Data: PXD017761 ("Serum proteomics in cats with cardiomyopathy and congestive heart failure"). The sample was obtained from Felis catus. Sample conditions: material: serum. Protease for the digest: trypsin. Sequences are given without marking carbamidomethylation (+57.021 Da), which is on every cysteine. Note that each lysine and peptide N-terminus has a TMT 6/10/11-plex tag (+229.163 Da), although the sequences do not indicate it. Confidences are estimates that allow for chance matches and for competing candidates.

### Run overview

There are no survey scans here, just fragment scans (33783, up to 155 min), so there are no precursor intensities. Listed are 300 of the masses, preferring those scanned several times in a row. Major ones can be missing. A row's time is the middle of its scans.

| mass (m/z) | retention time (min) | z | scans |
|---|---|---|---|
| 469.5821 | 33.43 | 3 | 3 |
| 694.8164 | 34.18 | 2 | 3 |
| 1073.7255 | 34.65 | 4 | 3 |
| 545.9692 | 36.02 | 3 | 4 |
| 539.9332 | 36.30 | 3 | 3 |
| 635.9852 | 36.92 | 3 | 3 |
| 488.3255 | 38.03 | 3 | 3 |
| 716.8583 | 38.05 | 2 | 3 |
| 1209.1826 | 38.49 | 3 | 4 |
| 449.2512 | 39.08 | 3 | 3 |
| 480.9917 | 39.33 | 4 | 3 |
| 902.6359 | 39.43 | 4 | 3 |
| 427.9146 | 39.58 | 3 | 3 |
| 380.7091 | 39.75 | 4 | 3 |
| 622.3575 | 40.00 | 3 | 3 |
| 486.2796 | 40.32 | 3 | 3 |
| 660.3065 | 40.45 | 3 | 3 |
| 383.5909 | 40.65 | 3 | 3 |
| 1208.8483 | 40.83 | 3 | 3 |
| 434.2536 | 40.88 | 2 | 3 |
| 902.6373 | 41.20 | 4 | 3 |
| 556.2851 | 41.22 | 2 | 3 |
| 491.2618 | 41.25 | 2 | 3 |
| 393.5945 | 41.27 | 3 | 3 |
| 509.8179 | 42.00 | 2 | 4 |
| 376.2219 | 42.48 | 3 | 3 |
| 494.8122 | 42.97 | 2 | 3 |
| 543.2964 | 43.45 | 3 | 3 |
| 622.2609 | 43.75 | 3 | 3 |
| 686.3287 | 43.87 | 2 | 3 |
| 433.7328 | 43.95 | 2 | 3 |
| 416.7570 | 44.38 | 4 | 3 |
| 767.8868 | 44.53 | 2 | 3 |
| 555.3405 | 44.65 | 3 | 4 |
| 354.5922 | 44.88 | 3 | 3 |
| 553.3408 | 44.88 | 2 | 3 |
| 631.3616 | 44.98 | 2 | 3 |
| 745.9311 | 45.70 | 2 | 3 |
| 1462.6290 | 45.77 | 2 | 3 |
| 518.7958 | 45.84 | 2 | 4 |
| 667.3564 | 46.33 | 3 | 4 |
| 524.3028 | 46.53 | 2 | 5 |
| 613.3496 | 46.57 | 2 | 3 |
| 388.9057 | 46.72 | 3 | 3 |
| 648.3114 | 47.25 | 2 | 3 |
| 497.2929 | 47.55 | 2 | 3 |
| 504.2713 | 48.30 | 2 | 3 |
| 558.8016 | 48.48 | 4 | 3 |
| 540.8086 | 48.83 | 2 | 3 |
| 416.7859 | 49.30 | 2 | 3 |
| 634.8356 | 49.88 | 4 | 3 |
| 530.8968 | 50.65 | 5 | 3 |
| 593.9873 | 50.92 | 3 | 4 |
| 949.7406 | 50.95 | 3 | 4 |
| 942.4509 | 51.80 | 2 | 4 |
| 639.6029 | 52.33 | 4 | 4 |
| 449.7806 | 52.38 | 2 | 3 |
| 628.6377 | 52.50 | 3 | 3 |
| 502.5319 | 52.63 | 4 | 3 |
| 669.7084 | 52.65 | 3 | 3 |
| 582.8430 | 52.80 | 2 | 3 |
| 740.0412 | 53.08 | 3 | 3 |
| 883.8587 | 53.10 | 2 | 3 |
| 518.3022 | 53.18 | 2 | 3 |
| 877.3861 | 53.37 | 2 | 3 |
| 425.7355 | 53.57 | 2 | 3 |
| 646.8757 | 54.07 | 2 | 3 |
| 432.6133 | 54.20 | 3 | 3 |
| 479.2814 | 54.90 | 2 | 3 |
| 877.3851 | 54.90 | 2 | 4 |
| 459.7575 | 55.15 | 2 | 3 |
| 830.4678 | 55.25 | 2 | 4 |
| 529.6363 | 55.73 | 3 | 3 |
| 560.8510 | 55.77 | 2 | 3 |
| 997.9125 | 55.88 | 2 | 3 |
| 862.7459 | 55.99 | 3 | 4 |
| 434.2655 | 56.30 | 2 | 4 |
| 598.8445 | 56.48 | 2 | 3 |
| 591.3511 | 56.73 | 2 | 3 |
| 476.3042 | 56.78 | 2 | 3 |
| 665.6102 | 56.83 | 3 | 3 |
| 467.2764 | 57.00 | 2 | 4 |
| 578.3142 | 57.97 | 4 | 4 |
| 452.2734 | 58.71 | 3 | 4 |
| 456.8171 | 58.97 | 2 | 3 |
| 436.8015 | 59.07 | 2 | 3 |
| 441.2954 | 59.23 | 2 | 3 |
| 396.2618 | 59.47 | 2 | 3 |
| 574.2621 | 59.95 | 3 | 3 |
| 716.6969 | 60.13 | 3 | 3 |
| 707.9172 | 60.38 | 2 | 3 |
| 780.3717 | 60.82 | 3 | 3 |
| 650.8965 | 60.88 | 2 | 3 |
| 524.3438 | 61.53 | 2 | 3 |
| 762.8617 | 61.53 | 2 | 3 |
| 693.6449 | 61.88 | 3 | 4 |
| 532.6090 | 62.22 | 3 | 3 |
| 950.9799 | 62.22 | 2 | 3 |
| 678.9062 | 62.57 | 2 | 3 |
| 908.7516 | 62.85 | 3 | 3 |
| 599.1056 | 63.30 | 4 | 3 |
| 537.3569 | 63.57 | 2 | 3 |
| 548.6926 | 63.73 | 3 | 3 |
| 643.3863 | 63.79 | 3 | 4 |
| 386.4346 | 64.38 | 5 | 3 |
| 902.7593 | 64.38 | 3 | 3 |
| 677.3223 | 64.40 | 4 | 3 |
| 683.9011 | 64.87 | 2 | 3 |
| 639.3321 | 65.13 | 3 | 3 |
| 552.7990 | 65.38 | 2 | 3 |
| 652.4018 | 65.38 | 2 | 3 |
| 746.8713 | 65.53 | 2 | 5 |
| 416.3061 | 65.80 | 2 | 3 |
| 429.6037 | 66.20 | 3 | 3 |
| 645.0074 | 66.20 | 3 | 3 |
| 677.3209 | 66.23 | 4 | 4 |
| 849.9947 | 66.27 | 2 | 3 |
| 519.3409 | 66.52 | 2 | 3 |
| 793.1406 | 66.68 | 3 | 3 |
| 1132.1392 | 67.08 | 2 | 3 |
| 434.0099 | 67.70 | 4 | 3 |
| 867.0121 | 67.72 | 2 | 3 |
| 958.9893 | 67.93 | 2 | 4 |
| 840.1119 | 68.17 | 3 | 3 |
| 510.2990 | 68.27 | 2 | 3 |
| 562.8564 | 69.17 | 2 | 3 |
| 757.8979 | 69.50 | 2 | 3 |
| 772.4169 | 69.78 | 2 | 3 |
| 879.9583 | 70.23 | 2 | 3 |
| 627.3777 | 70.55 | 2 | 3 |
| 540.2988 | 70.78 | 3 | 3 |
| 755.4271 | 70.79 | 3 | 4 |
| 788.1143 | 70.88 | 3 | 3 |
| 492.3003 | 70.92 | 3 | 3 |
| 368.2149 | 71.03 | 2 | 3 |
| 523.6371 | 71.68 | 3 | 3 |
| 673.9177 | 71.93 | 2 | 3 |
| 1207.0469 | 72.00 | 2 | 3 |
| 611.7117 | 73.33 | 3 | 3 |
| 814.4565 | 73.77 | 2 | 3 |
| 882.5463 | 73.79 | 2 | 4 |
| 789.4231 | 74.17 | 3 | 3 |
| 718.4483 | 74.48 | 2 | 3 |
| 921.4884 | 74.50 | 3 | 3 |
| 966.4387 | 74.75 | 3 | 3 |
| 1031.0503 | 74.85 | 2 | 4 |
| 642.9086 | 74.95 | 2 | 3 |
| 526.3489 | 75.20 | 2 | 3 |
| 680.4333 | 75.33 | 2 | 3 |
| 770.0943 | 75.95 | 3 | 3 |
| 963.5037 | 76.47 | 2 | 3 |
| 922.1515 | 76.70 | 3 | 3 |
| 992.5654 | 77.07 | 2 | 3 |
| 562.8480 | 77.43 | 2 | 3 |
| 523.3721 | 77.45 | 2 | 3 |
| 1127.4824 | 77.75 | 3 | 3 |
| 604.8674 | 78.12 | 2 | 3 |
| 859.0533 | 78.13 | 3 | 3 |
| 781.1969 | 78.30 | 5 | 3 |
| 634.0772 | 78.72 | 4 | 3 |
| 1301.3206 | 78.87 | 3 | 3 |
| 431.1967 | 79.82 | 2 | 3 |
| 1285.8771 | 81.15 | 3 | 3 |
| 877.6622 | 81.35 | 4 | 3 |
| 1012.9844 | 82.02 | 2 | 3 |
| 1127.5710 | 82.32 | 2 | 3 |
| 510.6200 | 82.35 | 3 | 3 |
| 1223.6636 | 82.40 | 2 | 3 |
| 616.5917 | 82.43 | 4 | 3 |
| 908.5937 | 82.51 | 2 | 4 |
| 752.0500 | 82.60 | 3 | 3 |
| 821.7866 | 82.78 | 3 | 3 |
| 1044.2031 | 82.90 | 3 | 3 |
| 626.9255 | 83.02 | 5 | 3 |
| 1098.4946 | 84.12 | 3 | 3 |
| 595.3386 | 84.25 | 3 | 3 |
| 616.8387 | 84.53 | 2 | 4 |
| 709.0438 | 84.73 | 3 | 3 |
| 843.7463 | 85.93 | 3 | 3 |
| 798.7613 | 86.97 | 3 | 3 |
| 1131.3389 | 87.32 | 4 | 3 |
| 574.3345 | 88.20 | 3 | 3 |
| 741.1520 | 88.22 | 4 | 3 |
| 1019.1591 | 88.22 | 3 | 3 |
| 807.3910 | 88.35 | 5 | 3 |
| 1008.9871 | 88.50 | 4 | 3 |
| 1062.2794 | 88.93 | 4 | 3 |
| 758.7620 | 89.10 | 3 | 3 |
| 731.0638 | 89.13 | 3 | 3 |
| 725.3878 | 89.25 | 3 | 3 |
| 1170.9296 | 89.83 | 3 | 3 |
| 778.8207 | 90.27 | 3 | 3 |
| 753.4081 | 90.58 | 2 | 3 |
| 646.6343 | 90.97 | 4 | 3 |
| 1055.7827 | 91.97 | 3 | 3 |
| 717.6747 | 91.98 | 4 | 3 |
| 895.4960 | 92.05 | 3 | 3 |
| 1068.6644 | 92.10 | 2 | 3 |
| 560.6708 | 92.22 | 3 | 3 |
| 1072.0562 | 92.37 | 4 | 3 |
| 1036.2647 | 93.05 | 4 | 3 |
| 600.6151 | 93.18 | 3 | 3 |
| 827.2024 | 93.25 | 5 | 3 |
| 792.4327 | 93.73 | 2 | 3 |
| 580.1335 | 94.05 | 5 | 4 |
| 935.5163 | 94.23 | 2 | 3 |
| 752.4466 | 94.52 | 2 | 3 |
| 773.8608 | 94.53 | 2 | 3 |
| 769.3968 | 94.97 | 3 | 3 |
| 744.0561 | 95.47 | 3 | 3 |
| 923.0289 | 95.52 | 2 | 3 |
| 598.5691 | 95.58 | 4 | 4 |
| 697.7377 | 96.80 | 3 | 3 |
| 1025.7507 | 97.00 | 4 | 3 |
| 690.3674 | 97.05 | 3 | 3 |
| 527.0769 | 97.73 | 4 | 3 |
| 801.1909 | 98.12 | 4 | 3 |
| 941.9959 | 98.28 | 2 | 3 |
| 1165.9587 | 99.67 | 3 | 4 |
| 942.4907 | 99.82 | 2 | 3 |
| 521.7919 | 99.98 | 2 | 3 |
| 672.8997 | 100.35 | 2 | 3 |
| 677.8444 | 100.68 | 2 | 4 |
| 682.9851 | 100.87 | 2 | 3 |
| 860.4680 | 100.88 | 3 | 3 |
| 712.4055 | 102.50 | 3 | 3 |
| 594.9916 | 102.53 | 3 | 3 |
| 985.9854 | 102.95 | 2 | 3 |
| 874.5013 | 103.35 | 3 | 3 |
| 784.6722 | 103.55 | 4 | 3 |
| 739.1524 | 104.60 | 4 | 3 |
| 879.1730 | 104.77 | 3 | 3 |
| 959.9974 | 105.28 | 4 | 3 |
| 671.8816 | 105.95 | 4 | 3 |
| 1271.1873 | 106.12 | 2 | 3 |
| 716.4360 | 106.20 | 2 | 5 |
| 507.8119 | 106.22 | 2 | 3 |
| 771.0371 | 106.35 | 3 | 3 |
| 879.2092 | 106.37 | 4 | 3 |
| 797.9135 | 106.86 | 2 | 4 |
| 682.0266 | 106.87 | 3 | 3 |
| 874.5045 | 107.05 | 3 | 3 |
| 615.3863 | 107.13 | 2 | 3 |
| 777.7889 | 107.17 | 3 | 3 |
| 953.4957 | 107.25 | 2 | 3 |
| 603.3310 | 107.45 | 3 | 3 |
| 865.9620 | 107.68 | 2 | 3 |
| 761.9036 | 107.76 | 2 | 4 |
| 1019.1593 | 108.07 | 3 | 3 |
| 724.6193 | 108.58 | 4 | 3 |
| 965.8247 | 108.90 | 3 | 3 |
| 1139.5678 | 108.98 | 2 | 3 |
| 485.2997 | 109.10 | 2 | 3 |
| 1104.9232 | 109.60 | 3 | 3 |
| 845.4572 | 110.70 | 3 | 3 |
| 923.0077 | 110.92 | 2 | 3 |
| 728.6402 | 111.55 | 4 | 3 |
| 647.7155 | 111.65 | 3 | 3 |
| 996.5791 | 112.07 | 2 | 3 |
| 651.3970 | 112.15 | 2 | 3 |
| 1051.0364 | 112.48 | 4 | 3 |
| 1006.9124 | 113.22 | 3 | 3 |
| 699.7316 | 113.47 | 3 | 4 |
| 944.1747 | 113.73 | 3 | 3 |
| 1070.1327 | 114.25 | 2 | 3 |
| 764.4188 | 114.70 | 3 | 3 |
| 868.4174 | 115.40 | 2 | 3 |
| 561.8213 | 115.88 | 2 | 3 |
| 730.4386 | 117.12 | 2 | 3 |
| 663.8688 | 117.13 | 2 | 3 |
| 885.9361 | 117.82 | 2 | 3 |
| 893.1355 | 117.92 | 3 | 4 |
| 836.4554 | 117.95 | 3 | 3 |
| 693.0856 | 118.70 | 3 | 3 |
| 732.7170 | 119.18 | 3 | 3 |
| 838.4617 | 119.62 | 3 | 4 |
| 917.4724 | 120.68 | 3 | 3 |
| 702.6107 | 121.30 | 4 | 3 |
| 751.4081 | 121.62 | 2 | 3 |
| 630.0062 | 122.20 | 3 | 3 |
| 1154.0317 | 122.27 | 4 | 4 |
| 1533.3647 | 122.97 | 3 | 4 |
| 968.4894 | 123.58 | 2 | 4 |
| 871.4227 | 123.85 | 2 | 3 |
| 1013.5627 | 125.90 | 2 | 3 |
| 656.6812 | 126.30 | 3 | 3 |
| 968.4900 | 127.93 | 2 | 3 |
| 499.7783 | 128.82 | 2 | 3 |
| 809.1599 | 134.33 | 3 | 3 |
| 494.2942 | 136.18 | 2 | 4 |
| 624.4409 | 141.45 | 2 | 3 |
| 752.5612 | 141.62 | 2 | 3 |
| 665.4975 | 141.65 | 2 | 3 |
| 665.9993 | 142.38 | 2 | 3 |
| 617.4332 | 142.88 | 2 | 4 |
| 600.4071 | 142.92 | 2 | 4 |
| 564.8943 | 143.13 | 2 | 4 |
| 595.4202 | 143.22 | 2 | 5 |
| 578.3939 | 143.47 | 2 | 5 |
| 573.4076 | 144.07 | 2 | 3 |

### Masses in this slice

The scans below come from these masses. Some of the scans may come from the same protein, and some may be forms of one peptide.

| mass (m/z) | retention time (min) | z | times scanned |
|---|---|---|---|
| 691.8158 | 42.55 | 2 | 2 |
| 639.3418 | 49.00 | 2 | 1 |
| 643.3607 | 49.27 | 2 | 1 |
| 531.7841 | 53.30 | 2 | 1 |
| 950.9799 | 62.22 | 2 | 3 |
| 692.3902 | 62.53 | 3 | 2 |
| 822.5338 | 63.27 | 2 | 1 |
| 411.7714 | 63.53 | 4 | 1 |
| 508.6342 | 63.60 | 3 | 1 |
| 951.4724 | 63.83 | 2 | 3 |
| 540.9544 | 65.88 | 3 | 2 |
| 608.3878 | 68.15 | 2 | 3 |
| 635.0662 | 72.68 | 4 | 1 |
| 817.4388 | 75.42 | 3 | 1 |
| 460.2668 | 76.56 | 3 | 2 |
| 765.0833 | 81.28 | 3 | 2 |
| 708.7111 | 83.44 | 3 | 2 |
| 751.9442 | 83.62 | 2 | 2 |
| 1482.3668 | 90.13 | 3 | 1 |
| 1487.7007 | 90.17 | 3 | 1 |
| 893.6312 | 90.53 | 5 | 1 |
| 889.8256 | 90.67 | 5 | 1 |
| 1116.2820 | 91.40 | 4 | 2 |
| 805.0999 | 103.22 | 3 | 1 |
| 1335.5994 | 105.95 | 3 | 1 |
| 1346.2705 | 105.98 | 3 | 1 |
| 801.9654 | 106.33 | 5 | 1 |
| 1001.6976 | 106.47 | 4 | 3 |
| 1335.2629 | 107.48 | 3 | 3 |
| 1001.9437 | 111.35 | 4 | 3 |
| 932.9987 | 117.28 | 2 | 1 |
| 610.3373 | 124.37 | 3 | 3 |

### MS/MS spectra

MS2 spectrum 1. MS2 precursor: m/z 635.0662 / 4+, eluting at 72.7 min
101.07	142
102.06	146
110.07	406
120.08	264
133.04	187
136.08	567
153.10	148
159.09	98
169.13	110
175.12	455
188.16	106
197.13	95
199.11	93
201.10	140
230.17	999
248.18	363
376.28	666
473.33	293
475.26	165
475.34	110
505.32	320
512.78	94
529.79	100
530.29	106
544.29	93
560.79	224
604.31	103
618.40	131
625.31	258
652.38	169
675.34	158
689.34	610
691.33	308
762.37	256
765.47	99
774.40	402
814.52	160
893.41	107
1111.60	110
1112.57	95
Top candidate: AYREELEEQLGPMASETQAR (high)
Marked peaks: 101.07 is imm(Q); 102.06 is imm(E); 136.08 is imm(Y); 175.12 is y1; 230.17 is tag ion; 475.26 is y4; 560.79 is b7 2+; 604.31 is y5; 625.31 is b8 2+; 689.34 is b9 2+; 691.33 is y6; 762.37 is y7; 774.40 is b11 2+; 893.41 is y8

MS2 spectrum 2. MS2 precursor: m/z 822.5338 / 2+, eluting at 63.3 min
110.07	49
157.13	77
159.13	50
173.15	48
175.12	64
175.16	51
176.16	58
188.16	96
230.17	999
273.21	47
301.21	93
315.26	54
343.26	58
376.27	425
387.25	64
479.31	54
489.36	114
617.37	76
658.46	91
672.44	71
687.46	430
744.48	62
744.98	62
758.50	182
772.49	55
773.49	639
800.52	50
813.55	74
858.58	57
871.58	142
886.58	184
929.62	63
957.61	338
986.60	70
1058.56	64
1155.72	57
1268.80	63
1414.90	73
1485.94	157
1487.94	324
Top candidate: AKDIAPTLK (high)
Marked peaks: 230.17 is tag ion; 273.21 is a1; 301.21 is b1; 376.27 is y1; 479.31 is b5 2+; 489.36 is y2; 658.46 is b2; 672.44 is y8 2+; 687.46 is y4; 758.50 is y5; 773.49 is b3; 858.58 is a4; 871.58 is y6; 886.58 is b4; 929.62 is a5; 957.61 is b5; 986.60 is y7; 1155.72 is b7; 1268.80 is b8

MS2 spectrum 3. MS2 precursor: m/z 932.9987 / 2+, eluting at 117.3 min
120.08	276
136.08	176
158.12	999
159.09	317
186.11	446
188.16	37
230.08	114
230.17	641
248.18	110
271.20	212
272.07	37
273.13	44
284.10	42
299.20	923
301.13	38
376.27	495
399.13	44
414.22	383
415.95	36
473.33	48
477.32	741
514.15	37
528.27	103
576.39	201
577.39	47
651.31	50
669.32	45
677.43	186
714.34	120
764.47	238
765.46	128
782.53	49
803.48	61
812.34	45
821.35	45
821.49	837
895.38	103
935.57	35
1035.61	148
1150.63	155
Top candidate: none found

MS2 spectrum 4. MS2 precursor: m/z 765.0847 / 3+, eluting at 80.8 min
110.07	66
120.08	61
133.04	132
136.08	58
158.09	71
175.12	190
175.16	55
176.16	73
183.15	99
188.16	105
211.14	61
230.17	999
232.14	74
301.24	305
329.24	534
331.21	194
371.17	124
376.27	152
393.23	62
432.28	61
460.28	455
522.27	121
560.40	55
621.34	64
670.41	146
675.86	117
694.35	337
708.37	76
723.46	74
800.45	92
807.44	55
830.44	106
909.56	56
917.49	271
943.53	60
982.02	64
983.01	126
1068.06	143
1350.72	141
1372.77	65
Top candidate: VMPICLPSKDYAEVGR (high)
Marked peaks: 133.04 is imm(C(cam)); 136.08 is imm(Y); 158.09 is y1-NH3; 175.12 is y1; 183.15 is PI-CO internal; 211.14 is PI internal; 230.17 is tag ion; 232.14 is y2; 301.24 is a1; 329.24 is b1; 331.21 is y3; 371.17 is PIC internal; 432.28 is a2; 460.28 is b2; 670.41 is b4; 675.86 is y10 2+; 694.35 is y6; 800.45 is b10 2+; 830.44 is b5; 943.53 is b6; 982.02 is b13 2+; 983.01 is y15 2+; 1350.72 is y10

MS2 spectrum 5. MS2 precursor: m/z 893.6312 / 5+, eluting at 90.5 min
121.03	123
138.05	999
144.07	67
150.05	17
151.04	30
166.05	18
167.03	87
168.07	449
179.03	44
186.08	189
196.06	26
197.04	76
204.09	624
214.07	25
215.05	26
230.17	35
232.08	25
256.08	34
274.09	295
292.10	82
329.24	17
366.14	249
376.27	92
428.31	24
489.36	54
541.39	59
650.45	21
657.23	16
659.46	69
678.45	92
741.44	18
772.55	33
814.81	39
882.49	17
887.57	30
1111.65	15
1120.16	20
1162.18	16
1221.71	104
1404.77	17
Top candidate: VVLHPNYSNVDIGLIK carrying about 2223 Da of N-glycan of unsettled composition, taking the precursor as the M+2 isotope peak (fairly high)
Marked peaks: 138.05 is HexNAc fragment; 144.07 is HexNAc fragment; 168.07 is HexNAc-2H2O; 186.08 is HexNAc-H2O; 204.09 is HexNAc; 230.17 is tag ion; 329.24 is b1; 366.14 is HexHexNAc; 376.27 is y1; 428.31 is b2; 489.36 is y2; 541.39 is b3; 650.45 is a4; 659.46 is y4; 678.45 is b4; 772.55 is y5; 814.81 is Y1 3+; 882.49 is Y2 3+; 887.57 is y6; 1120.16 is Y0 2+; 1221.71 is Y1 2+

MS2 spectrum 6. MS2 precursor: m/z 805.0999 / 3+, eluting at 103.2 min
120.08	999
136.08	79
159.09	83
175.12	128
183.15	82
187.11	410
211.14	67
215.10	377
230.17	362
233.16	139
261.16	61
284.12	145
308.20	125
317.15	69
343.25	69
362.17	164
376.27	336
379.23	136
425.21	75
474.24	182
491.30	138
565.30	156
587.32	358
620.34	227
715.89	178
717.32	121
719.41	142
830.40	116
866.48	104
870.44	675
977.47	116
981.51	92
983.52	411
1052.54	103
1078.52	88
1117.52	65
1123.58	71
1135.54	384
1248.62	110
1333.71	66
Top candidate: DELPADLPPLAADFVEDK (medium)
Marked peaks: 120.08 is imm(F); 183.15 is LP-CO internal; 211.14 is LP internal; 230.17 is tag ion; 284.12 is PAD internal; 308.20 is LPP internal; 362.17 is DFV internal; 376.27 is y1; 379.23 is PPLA internal; 474.24 is b2; 491.30 is y2; 565.30 is PPLAAD internal; 587.32 is b3; 620.34 is y3; 715.89 is y11 2+; 719.41 is y4; 866.48 is y5; 870.44 is b6; 981.51 is y6; 983.52 is b7; 1052.54 is y7; 1123.58 is y8; 1333.71 is y10

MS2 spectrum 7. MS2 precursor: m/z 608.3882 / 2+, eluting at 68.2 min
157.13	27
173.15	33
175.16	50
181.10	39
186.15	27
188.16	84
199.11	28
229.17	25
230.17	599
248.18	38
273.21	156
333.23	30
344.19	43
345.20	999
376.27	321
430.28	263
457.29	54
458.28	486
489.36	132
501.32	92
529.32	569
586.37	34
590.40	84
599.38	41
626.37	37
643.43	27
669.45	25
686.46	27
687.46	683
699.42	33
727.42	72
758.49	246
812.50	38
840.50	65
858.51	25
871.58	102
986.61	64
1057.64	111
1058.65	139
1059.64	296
Relative to scan 2, this peptide measures about 428.29 Da lighter. Shared peaks include that scan's y1, y2, y4, y5 and y6. Moved by the same mass: that scan's b3 to 345.20 (b1 here), b4 to 458.28 (b2 here), b5 to 529.32 (b3 here), b7 to 727.42 (b5 here), b8 to 840.50 (b6 here).
Top candidate: DIAPTLK (high)
Marked peaks: 181.10 is PT-H2O internal; 199.11 is PT internal; 230.17 is tag ion; 345.20 is b1; 376.27 is y1; 430.28 is a2; 458.28 is b2; 489.36 is y2; 501.32 is a3; 529.32 is b3; 590.40 is y3; 599.38 is parent-H2O 2+; 626.37 is b4; 669.45 is y4-H2O; 687.46 is y4; 699.42 is a5; 727.42 is b5; 758.49 is y5; 812.50 is a6; 840.50 is b6; 871.58 is y6

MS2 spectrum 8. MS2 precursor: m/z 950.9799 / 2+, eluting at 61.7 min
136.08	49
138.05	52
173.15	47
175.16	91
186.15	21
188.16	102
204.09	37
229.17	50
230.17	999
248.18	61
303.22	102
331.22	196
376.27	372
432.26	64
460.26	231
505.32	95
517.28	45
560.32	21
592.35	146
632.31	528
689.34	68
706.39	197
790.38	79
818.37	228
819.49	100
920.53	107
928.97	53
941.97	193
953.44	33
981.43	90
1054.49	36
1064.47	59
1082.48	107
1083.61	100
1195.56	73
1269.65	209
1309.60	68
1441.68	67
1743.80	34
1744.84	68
Top candidate: TEGDGEYTLNSEK (high)
Marked peaks: 136.08 is imm(Y); 230.17 is tag ion; 303.22 is a1; 331.22 is b1; 376.27 is y1; 432.26 is a2; 460.26 is b2; 505.32 is y2; 517.28 is b3; 592.35 is y3; 632.31 is b4; 689.34 is b5; 706.39 is y4; 790.38 is a6; 818.37 is b6; 920.53 is y6; 941.97 is parent-H2O 2+; 953.44 is a7; 981.43 is b7; 1054.49 is a8; 1064.47 is b8-H2O; 1082.48 is b8; 1195.56 is b9; 1269.65 is y9; 1309.60 is b10; 1441.68 is y11

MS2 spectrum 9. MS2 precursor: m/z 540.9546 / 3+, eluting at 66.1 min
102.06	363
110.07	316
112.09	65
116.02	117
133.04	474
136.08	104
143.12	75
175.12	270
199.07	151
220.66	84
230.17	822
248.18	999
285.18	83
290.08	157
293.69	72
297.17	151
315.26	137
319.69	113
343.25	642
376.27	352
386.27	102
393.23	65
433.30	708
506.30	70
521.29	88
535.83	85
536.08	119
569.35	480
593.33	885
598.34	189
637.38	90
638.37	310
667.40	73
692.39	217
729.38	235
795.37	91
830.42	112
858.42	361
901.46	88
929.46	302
Top candidate: LPECEAVCGK (high)
Marked peaks: 102.06 is imm(E); 133.04 is imm(C(cam)); 230.17 is tag ion; 290.08 is EC internal; 297.17 is y3 2+; 315.26 is a1; 343.25 is b1; 376.27 is y1; 433.30 is y2; 569.35 is b3; 593.33 is y3; 692.39 is y4; 729.38 is b4; 830.42 is a5; 858.42 is b5; 901.46 is a6; 929.46 is b6

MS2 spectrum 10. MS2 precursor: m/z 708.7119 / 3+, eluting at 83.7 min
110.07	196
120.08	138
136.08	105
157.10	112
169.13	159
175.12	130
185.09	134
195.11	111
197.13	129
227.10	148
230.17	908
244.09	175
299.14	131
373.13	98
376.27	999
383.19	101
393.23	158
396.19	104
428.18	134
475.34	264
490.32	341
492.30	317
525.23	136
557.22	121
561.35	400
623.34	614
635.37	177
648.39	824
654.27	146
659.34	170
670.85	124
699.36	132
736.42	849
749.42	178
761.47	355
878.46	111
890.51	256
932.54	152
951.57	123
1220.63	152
Top candidate: YVMLPVADQENCVK (high)
Marked peaks: 136.08 is imm(Y); 230.17 is tag ion; 373.13 is DQE internal; 376.27 is y1; 383.19 is PVAD internal; 393.23 is b1; 475.34 is y2; 492.30 is b2; 623.34 is b3; 635.37 is y3; 736.42 is b4; 749.42 is y4; 878.46 is y5; 932.54 is b6

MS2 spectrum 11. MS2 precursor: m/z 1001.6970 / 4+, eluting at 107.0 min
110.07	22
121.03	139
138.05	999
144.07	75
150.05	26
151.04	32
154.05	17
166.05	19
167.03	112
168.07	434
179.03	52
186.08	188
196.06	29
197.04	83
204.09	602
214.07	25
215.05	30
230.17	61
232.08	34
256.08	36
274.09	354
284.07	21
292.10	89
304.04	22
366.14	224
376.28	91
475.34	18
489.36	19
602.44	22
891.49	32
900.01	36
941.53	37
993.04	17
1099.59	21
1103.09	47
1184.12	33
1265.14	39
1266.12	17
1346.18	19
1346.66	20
Top candidate: NTNFN[Glycan:HexNAc4Hex5NeuAc2]FTELLK (fairly high)
Marked peaks: 138.05 is HexNAc fragment; 144.07 is HexNAc fragment; 168.07 is HexNAc-2H2O; 186.08 is HexNAc-H2O; 204.09 is HexNAc; 230.17 is tag ion; 274.09 is NeuAc-H2O; 292.10 is NeuAc; 366.14 is HexHexNAc; 376.28 is y1; 489.36 is y2; 602.44 is y3; 900.01 is Y0 2+; 1103.09 is Y2 2+; 1184.12 is Y3 2+; 1265.14 is Y4 2+; 1346.18 is Y5 2+

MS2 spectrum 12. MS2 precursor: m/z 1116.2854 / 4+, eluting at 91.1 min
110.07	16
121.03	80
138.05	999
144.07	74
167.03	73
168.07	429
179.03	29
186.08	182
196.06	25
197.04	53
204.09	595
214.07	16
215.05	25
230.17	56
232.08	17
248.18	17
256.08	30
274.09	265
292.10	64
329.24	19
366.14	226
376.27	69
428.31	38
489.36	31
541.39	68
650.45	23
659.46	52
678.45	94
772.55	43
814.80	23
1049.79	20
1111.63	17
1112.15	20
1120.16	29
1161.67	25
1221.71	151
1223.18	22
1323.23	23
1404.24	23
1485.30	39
Top candidate: VVLHPNYSNVDIGLIK plus an N-glycan near 2223 Da; its composition is open (fairly high)
Marked peaks: 110.07 is imm(H); 138.05 is HexNAc fragment; 144.07 is HexNAc fragment; 168.07 is HexNAc-2H2O; 186.08 is HexNAc-H2O; 204.09 is HexNAc; 230.17 is tag ion; 329.24 is b1; 366.14 is HexHexNAc; 376.27 is y1; 428.31 is b2; 489.36 is y2; 541.39 is b3; 650.45 is a4; 659.46 is y4; 678.45 is b4; 772.55 is y5; 814.80 is Y1 3+; 1120.16 is Y0 2+; 1221.71 is Y1 2+; 1485.30 is Y4 2+

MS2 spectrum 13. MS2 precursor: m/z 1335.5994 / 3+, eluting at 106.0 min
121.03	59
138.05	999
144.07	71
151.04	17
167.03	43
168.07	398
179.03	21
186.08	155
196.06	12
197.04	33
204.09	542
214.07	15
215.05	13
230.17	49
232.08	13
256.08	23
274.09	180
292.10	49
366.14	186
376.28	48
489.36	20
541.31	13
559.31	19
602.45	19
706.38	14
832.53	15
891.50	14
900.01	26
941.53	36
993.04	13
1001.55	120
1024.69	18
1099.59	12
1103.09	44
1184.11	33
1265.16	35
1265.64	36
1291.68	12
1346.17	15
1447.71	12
Top candidate: NTNFN[Glycan:HexNAc4Hex5NeuAc2]FTELLK selected as M+1 (fairly high)
Marked peaks: 138.05 is HexNAc fragment; 144.07 is HexNAc fragment; 168.07 is HexNAc-2H2O; 186.08 is HexNAc-H2O; 204.09 is HexNAc; 230.17 is tag ion; 274.09 is NeuAc-H2O; 292.10 is NeuAc; 366.14 is HexHexNAc; 376.28 is y1; 489.36 is y2; 559.31 is b3; 602.45 is y3; 706.38 is b4; 832.53 is y5; 900.01 is Y0 2+; 1001.55 is Y1 2+; 1103.09 is Y2 2+; 1184.11 is Y3 2+; 1265.16 is Y4 2+; 1346.17 is Y5 2+

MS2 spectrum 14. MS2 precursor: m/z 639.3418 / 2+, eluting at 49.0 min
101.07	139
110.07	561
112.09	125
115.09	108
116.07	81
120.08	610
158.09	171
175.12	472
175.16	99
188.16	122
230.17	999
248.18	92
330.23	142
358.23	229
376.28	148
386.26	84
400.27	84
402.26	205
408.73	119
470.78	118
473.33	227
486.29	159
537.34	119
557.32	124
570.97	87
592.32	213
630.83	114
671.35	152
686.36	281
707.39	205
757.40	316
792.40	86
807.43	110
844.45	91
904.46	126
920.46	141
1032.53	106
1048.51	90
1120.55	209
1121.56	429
Top candidate: QQAEAFQAR (high)
Marked peaks: 101.07 is imm(Q); 112.09 is imm(R-NH3); 120.08 is imm(F); 158.09 is y1-NH3; 175.12 is y1; 230.17 is tag ion; 330.23 is a1; 358.23 is b1; 486.29 is b2; 557.32 is b3; 592.32 is y5; 630.83 is parent-NH3 2+; 686.36 is b4; 757.40 is b5; 792.40 is y7; 904.46 is b6; 920.46 is y8; 1032.53 is b7

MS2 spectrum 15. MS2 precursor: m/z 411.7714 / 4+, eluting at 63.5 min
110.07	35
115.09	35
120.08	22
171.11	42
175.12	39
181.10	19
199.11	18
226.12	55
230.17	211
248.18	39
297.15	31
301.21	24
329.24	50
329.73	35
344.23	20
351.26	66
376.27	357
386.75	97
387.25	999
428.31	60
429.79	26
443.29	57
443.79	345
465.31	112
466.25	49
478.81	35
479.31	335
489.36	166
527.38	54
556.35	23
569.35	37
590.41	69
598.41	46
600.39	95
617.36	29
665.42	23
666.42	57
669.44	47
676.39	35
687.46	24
The same neutral mass as scan 2, at another charge and at about the same time. Recurring here: that scan's b1, b5 2+, y1, y2 and y4.
Top candidate: AKDIAPTLK (high)
Marked peaks: 171.11 is PT-CO internal; 181.10 is PT-H2O internal; 199.11 is PT internal; 230.17 is tag ion; 301.21 is b1; 329.73 is b2 2+; 344.23 is y4 2+; 376.27 is y1; 387.25 is b3 2+; 443.79 is b4 2+; 479.31 is b5 2+; 489.36 is y2; 569.35 is b7-H2O 2+; 590.41 is y3; 669.44 is y4-H2O; 687.46 is y4

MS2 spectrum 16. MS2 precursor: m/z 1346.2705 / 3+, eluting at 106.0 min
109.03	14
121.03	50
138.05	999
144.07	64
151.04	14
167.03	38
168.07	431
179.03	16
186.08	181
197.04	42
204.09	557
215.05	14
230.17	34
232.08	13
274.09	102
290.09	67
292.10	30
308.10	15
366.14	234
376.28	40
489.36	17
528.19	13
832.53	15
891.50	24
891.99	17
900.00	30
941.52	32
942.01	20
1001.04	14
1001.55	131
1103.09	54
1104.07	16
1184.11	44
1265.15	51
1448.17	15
Top candidate: NTNFNFTELLK plus an N-glycan near 2238 Da; its composition is open (fairly high)
Marked peaks: 138.05 is HexNAc fragment; 144.07 is HexNAc fragment; 168.07 is HexNAc-2H2O; 186.08 is HexNAc-H2O; 204.09 is HexNAc; 230.17 is tag ion; 274.09 is NeuAc-H2O; 292.10 is NeuAc; 366.14 is HexHexNAc; 376.28 is y1; 489.36 is y2; 528.19 is Hex2HexNAc; 832.53 is y5; 900.00 is Y0 2+; 1001.55 is Y1 2+; 1103.09 is Y2 2+; 1184.11 is Y3 2+; 1265.15 is Y4 2+

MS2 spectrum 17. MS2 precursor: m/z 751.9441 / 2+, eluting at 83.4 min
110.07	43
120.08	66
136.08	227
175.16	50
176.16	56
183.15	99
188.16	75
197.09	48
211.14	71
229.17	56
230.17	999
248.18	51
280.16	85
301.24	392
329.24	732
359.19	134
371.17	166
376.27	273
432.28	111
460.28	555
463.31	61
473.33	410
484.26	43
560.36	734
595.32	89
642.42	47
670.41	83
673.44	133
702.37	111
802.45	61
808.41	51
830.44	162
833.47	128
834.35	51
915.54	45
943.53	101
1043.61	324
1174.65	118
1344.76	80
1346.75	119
Against scan 4, the neutral mass is about 790.36 Da lighter. The peaks in common include that scan's b1, b2, b4, b5 and b6. Moved by the same mass: scan 4's y10 to 560.36 (y3 here).
Top candidate: VMPICLPSK (high)
Marked peaks: 183.15 is PI-CO internal; 211.14 is PI internal; 230.17 is tag ion; 301.24 is a1; 329.24 is b1; 371.17 is PIC internal; 376.27 is y1; 432.28 is a2; 460.28 is b2; 463.31 is y2; 484.26 is PICL internal; 560.36 is y3; 642.42 is a4; 670.41 is b4; 673.44 is y4; 802.45 is a5; 830.44 is b5; 833.47 is y5; 915.54 is a6; 943.53 is b6; 1043.61 is y7; 1174.65 is y8

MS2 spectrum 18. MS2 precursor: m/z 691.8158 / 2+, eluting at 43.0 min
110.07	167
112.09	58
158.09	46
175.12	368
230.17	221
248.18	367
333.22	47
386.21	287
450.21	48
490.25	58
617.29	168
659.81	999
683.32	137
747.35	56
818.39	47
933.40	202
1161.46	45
Top candidate: MEEQADQM[Oxidation]R (high)
Marked peaks: 112.09 is imm(R-NH3); 158.09 is y1-NH3; 175.12 is y1; 230.17 is tag ion; 333.22 is a1; 386.21 is y3-CH4SO; 450.21 is y3; 490.25 is b2; 659.81 is parent-CH4SO 2+; 747.35 is b4; 818.39 is b5; 933.40 is b6

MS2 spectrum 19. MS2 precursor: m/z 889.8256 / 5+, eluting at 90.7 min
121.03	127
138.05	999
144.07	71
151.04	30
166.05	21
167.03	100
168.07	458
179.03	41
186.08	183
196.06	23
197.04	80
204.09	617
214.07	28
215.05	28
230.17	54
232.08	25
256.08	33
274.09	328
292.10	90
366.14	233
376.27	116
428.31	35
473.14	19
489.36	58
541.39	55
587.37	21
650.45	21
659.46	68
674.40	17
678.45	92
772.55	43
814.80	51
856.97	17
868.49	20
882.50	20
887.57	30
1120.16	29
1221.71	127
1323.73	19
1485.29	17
Top candidate: VVLHPN[Glycan:HexNAc4Hex5NeuAc2]YSNVDIGLIK selected as M+1 (fairly high)
Marked peaks: 138.05 is HexNAc fragment; 144.07 is HexNAc fragment; 168.07 is HexNAc-2H2O; 186.08 is HexNAc-H2O; 204.09 is HexNAc; 230.17 is tag ion; 274.09 is NeuAc-H2O; 292.10 is NeuAc; 366.14 is HexHexNAc; 376.27 is y1; 428.31 is b2; 489.36 is y2; 541.39 is b3; 650.45 is a4; 659.46 is y4; 678.45 is b4; 772.55 is y5; 814.80 is Y1 3+; 882.50 is Y2 3+; 887.57 is y6; 1120.16 is Y0 2+; 1221.71 is Y1 2+; 1485.29 is Y4 2+

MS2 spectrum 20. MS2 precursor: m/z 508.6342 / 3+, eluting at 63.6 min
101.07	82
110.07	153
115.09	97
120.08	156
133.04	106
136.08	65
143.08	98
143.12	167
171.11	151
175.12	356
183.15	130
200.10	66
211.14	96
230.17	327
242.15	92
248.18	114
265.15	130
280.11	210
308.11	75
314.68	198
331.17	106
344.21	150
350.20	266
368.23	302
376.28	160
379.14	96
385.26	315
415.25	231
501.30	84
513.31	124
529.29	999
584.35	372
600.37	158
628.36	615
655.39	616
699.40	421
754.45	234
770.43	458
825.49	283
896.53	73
Top candidate: NANVAAVAAQPLR (high)
Marked peaks: 101.07 is imm(Q); 115.09 is AA-CO internal; 143.08 is AA internal; 143.12 is VA-CO internal; 171.11 is VA internal; 175.12 is y1; 183.15 is PL-CO internal; 200.10 is AQ internal; 211.14 is PL internal; 230.17 is tag ion; 242.15 is VAA internal; 344.21 is b1; 368.23 is y3-NH3; 385.26 is y3; 415.25 is b2; 501.30 is a3; 513.31 is y4; 529.29 is b3; 584.35 is y5; 600.37 is a4; 628.36 is b4; 655.39 is y6; 699.40 is b5; 754.45 is y7; 770.43 is b6; 825.49 is y8; 896.53 is y9

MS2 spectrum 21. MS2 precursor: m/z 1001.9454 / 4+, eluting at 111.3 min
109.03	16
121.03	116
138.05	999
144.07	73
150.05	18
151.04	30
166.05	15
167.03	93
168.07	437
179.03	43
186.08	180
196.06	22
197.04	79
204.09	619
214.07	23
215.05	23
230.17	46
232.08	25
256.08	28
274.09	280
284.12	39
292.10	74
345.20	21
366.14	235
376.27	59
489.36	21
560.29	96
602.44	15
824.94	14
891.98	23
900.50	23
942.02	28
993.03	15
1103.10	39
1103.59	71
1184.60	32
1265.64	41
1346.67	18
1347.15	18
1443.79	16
Top candidate: unassigned

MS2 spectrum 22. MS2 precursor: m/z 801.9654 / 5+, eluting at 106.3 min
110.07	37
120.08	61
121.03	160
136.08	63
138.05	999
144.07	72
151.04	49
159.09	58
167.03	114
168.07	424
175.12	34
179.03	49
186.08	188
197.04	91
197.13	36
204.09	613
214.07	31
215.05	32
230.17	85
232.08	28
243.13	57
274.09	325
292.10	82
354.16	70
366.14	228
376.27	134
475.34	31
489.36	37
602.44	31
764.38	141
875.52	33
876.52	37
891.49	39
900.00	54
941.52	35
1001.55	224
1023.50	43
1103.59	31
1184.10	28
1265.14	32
Top candidate: NTNFN[Glycan:HexNAc4Hex5NeuAc2]FTELLK selected as M+2 (fairly high)
Marked peaks: 120.08 is imm(F); 138.05 is HexNAc fragment; 144.07 is HexNAc fragment; 168.07 is HexNAc-2H2O; 186.08 is HexNAc-H2O; 204.09 is HexNAc; 230.17 is tag ion; 243.13 is EL internal; 274.09 is NeuAc-H2O; 292.10 is NeuAc; 366.14 is HexHexNAc; 376.27 is y1; 489.36 is y2; 602.44 is y3; 900.00 is Y0 2+; 1001.55 is Y1 2+; 1184.10 is Y3 2+; 1265.14 is Y4 2+

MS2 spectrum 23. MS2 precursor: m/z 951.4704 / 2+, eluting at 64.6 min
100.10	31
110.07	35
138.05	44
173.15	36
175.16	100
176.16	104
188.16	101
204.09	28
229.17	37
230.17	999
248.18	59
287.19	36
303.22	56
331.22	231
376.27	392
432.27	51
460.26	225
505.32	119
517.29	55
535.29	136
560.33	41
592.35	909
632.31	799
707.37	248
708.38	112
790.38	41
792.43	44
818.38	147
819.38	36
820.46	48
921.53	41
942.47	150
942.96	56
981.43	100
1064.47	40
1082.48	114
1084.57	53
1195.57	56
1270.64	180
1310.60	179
Relative to scan 8, this peptide measures about 0.98 Da heavier. Recurring here: that scan's b4, b6, b7, b8, b9, y1, y2 and y3. Shifted by that mass: scan 8's b10 to 1310.60, y4 to 707.37, y9 to 1270.64.
Top candidate: TEGDGEYTLN[Deamidated]SEK (high)
Marked peaks: 230.17 is tag ion; 303.22 is a1; 331.22 is b1; 376.27 is y1; 432.27 is a2; 460.26 is b2; 505.32 is y2; 517.29 is b3; 592.35 is y3; 632.31 is b4; 707.37 is y4; 790.38 is a6; 818.38 is b6; 820.46 is y5; 942.47 is parent-H2O 2+; 942.96 is parent-NH3 2+; 981.43 is b7; 1064.47 is b8-H2O; 1082.48 is b8; 1084.57 is y7; 1195.57 is b9; 1270.64 is y9; 1310.60 is b10

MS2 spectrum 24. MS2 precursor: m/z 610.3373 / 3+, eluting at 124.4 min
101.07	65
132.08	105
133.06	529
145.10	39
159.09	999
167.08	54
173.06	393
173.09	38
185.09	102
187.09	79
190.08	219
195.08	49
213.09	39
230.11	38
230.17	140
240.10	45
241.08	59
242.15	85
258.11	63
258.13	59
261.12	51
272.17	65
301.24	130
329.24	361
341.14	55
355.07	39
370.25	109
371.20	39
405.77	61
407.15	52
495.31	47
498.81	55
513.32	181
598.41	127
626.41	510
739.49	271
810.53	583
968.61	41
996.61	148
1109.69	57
Top candidate: VPSILAWIQETTAGN (high)
Marked peaks: 101.07 is imm(Q); 133.06 is y1; 145.10 is TA-CO internal; 159.09 is imm(W); 167.08 is PS-H2O internal; 173.06 is y2-NH3; 173.09 is TA internal; 185.09 is PS internal; 190.08 is y2; 230.17 is tag ion; 240.10 is QE-H2O internal; 242.15 is IQ internal; 258.11 is QE internal; 258.13 is AW internal; 261.12 is y3; 301.24 is a1; 329.24 is b1; 495.31 is b3-H2O; 513.32 is b3; 598.41 is a4; 626.41 is b4; 739.49 is b5; 810.53 is b6; 968.61 is a7; 996.61 is b7; 1109.69 is b8

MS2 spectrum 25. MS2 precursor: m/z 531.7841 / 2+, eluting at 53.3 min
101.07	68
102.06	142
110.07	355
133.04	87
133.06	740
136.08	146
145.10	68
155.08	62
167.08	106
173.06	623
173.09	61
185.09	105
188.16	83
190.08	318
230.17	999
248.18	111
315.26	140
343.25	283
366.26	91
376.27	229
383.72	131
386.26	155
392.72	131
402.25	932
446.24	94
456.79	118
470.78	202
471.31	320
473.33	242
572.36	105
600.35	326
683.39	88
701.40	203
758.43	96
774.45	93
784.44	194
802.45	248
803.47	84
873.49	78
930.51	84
Relative to scan 24, this peptide measures about 766.44 Da lighter. Recurring here: that scan's y1 and y2. Moved by the same mass: that scan's b8 to 343.25 (b1 here).
Top candidate: IQETTAGN (high)
Marked peaks: 101.07 is imm(Q); 102.06 is imm(E); 133.06 is y1; 145.10 is TA-CO internal; 155.08 is TA-H2O internal; 173.06 is y2-NH3; 173.09 is TA internal; 190.08 is y2; 230.17 is tag ion; 315.26 is a1; 343.25 is b1; 471.31 is b2; 572.36 is a3; 600.35 is b3; 683.39 is b4-H2O; 701.40 is b4; 774.45 is a5; 784.44 is b5-H2O; 802.45 is b5; 873.49 is b6; 930.51 is b7

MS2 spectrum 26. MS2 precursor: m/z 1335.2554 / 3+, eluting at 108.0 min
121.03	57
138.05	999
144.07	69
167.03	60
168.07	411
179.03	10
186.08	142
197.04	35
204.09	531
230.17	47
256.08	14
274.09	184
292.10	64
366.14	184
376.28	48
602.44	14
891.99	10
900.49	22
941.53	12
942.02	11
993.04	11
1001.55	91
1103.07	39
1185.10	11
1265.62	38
Top candidate: NTNFNFTELLK carrying about 2205 Da of N-glycan of unsettled composition (fairly high)
Marked peaks: 138.05 is HexNAc fragment; 144.07 is HexNAc fragment; 168.07 is HexNAc-2H2O; 186.08 is HexNAc-H2O; 204.09 is HexNAc; 230.17 is tag ion; 274.09 is NeuAc-H2O; 292.10 is NeuAc; 366.14 is HexHexNAc; 376.28 is y1; 602.44 is y3; 1001.55 is Y1 2+; 1103.07 is Y2 2+

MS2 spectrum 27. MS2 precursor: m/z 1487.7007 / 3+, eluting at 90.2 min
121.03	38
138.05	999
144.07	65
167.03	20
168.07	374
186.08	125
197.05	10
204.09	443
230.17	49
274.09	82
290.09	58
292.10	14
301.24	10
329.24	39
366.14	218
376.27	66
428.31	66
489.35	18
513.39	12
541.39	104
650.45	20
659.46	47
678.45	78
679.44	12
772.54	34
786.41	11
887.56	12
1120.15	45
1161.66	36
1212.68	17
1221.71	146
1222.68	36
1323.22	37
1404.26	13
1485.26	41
Top candidate: VVLHPNYSNVDIGLIK, glycosylated (about 2222 Da of glycan, composition uncertain) (fairly high)
Marked peaks: 138.05 is HexNAc fragment; 144.07 is HexNAc fragment; 168.07 is HexNAc-2H2O; 186.08 is HexNAc-H2O; 204.09 is HexNAc; 230.17 is tag ion; 274.09 is NeuAc-H2O; 292.10 is NeuAc; 301.24 is a1; 329.24 is b1; 366.14 is HexHexNAc; 376.27 is y1; 428.31 is b2; 489.35 is y2; 513.39 is a3; 541.39 is b3; 650.45 is a4; 659.46 is y4; 678.45 is b4; 772.54 is y5; 887.56 is y6; 1120.15 is Y0 2+; 1221.71 is Y1 2+; 1323.22 is Y2 2+; 1404.26 is Y3 2+

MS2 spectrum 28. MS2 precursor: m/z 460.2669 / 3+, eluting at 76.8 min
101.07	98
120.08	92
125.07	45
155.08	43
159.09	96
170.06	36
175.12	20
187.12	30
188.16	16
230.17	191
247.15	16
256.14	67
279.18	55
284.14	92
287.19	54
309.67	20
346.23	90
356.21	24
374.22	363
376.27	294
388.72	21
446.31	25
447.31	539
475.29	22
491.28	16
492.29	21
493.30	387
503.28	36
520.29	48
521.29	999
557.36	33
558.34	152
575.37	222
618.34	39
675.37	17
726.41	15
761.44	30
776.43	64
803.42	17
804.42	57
Top candidate: GSFPWQAK (high)
Marked peaks: 101.07 is imm(Q); 120.08 is imm(F); 159.09 is imm(W); 230.17 is tag ion; 256.14 is PW-CO internal; 284.14 is PW internal; 287.19 is b1; 346.23 is a2; 356.21 is b2-H2O; 374.22 is b2; 376.27 is y1; 447.31 is y2; 493.30 is a3; 521.29 is b3; 557.36 is y3-H2O; 558.34 is y3-NH3; 575.37 is y3; 618.34 is b4; 761.44 is y4; 776.43 is a5; 804.42 is b5

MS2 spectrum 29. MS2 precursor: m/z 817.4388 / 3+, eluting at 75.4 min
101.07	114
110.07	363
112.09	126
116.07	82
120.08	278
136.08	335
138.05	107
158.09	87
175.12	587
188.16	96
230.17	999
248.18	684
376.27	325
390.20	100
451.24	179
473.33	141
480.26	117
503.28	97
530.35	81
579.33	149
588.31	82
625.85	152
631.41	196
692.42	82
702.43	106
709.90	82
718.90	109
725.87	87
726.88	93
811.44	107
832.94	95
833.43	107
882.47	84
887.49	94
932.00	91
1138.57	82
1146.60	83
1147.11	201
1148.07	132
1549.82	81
Top candidate: CLQNRPPPEELTVVLGQDR (high)
Marked peaks: 101.07 is imm(Q); 112.09 is imm(R-NH3); 158.09 is y1-NH3; 175.12 is y1; 230.17 is tag ion; 390.20 is b1; 451.24 is b5 2+; 503.28 is b2; 588.31 is y5; 725.87 is b10 2+; 726.88 is y13 2+; 811.44 is parent-H2O 3+; 832.94 is b12 2+; 833.43 is b12 2+ iso1; 882.47 is b13 2+; 887.49 is y8; 932.00 is b14 2+; 1549.82 is y14

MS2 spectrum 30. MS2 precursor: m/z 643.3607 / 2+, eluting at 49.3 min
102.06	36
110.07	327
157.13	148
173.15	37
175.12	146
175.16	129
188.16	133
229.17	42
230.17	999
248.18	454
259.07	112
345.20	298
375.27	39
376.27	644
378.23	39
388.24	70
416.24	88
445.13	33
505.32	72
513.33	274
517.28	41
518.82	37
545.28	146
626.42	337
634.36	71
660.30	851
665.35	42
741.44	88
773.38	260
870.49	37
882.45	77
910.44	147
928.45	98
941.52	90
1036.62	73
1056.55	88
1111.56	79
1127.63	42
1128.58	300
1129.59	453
Top candidate: DAEDLHK (high)
Marked peaks: 102.06 is imm(E); 110.07 is imm(H); 230.17 is tag ion; 345.20 is b1; 376.27 is y1; 388.24 is a2; 416.24 is b2; 513.33 is y2; 517.28 is a3; 545.28 is b3; 626.42 is y3; 634.36 is parent-H2O 2+; 660.30 is b4; 741.44 is y4; 773.38 is b5; 870.49 is y5; 882.45 is a6; 910.44 is b6; 941.52 is y6

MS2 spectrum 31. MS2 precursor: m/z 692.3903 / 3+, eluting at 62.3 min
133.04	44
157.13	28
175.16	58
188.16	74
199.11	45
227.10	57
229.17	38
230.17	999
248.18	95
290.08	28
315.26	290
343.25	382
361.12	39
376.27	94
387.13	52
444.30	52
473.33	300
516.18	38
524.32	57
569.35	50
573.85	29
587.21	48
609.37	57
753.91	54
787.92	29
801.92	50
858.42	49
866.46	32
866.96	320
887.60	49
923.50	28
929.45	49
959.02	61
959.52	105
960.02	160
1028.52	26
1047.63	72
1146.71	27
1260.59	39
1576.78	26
Compared with scan 9, this peptide measures about 454.31 Da heavier. Recurring here: that scan's b1, b3, b5, b6 and y1. Shifted by that mass, divided by the ion's charge: that scan's y2 to 887.60 (y4 here), y3 to 1047.63 (y5 here), y3 2+ to 524.32 (y5 2+ here), y4 to 1146.71 (y6 here).
Top candidate: LPECEAVCGKPK (high)
Marked peaks: 133.04 is imm(C(cam)); 199.11 is PE-CO internal; 227.10 is PE internal; 230.17 is tag ion; 290.08 is EC internal; 315.26 is a1; 343.25 is b1; 361.12 is CEA internal; 376.27 is y1; 387.13 is PEC internal; 444.30 is y4 2+; 473.33 is y2; 516.18 is PECE internal; 524.32 is y5 2+; 569.35 is b3; 573.85 is y6 2+; 587.21 is PECEA internal; 609.37 is y7 2+; 753.91 is y9 2+; 801.92 is b10 2+; 858.42 is b5; 866.96 is y11 2+; 887.60 is y4; 929.45 is b6; 1028.52 is b7; 1047.63 is y5; 1146.71 is y6

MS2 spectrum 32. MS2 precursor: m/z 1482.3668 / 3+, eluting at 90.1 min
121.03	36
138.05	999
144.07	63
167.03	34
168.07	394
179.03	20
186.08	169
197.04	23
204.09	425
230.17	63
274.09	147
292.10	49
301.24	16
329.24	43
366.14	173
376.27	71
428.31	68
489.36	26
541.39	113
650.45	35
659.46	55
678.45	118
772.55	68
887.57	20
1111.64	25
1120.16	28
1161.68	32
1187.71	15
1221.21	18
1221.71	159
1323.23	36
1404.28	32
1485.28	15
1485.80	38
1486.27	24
Top candidate: VVLHPN[Glycan:HexNAc4Hex5NeuAc2]YSNVDIGLIK selected as M+1 (fairly high)
Marked peaks: 138.05 is HexNAc fragment; 144.07 is HexNAc fragment; 168.07 is HexNAc-2H2O; 186.08 is HexNAc-H2O; 204.09 is HexNAc; 230.17 is tag ion; 274.09 is NeuAc-H2O; 292.10 is NeuAc; 301.24 is a1; 329.24 is b1; 366.14 is HexHexNAc; 376.27 is y1; 428.31 is b2; 489.36 is y2; 541.39 is b3; 650.45 is a4; 659.46 is y4; 678.45 is b4; 772.55 is y5; 887.57 is y6; 1120.16 is Y0 2+; 1187.71 is y9; 1221.71 is Y1 2+; 1323.23 is Y2 2+; 1404.28 is Y3 2+; 1485.28 is Y4 2+

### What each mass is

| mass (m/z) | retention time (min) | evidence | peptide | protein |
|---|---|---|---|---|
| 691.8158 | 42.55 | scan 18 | MEEQADQM[Oxidation]R | NOP53 |
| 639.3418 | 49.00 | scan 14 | QQAEAFQAR | NOP53 |
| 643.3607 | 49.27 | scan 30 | DAEDLHK | NOP53 |
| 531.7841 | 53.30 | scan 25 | IQETTAGN | Haptoglobin (E3UTY9) |
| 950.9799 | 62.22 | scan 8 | TEGDGEYTLNSEK | Haptoglobin (E3UTY9) |
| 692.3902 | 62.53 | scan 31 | LPECEAVCGKPK | Haptoglobin (E3UTY9) |
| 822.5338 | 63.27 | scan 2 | AKDIAPTLK | Haptoglobin (E3UTY9) |
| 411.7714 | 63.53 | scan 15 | AKDIAPTLK | Haptoglobin (E3UTY9) |
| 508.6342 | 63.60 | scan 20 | NANVAAVAAQPLR | NOP53 |
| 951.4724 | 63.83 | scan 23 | TEGDGEYTLN[Deamidated]SEK | Haptoglobin (E3UTY9) |
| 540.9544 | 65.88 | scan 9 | LPECEAVCGK | Haptoglobin (E3UTY9) |
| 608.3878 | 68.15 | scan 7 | DIAPTLK | Haptoglobin (E3UTY9) |
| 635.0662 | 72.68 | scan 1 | AYREELEEQLGPMASETQAR | NOP53 |
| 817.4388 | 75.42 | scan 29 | CLQNRPPPEELTVVLGQDR | F12 |
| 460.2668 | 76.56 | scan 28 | GSFPWQAK | Haptoglobin (E3UTY9) |
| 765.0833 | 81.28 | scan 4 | VMPICLPSKDYAEVGR | Haptoglobin (E3UTY9) |
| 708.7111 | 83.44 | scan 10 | YVMLPVADQENCVK | Haptoglobin (E3UTY9) |
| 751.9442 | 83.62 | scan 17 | VMPICLPSK | Haptoglobin (E3UTY9) |
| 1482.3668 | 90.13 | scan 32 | VVLHPN[Glycan:HexNAc4Hex5NeuAc2]YSNVDIGLIK selected as M+1 | Haptoglobin (E3UTY9) |
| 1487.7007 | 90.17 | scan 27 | VVLHPNYSNVDIGLIK with an N-glycan of about 2222 Da, composition not settled | Haptoglobin (E3UTY9) |
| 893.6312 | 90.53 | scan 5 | VVLHPNYSNVDIGLIK with an N-glycan of about 2223 Da, composition not settled, taking the precursor as the M+2 isotope peak | Haptoglobin (E3UTY9) |
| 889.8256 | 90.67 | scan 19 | VVLHPN[Glycan:HexNAc4Hex5NeuAc2]YSNVDIGLIK selected as M+1 | Haptoglobin (E3UTY9) |
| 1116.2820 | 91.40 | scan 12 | VVLHPNYSNVDIGLIK, glycosylated (about 2223 Da of glycan, composition uncertain) | Haptoglobin (E3UTY9) |
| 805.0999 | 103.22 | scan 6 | DELPADLPPLAADFVEDK (uncertain) | - |
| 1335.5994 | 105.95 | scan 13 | NTNFN[Glycan:HexNAc4Hex5NeuAc2]FTELLK selected as M+1 | Haptoglobin (E3UTY9) |
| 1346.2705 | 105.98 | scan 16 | NTNFNFTELLK plus an N-glycan near 2238 Da; its composition is open | Haptoglobin (E3UTY9) |
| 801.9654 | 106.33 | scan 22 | NTNFN[Glycan:HexNAc4Hex5NeuAc2]FTELLK selected as M+2 | Haptoglobin (E3UTY9) |
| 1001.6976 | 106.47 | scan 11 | NTNFN[Glycan:HexNAc4Hex5NeuAc2]FTELLK | Haptoglobin (E3UTY9) |
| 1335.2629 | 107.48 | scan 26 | NTNFNFTELLK, glycosylated (about 2205 Da of glycan, composition uncertain) | Haptoglobin (E3UTY9) |
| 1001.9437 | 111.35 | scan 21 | unlabelled | - |
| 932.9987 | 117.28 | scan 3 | unlabelled | - |
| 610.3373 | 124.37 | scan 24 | VPSILAWIQETTAGN | Haptoglobin (E3UTY9) |

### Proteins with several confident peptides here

- Scans 1, 14, 18, 20 and 30: 5 peptides of Apolipoprotein E (NOP53, A0ABI7Y791). These scans cover residues 89-108, 156-162, 197-209 and 237-254 of its 293 residues.
- Scans 2, 4, 5, 7, 8, 9, 10, 11, 12, 13, 15, 16, 17, 19, 22, 23, 24, 25, 26, 27, 28, 31 and 32: 13 peptides of Haptoglobin (E3UTY9). These scans cover residues 60-72, 83-94, 112-119, 155-163, 177-192, 203-218, 228-252 and 333-347 of its 347 residues.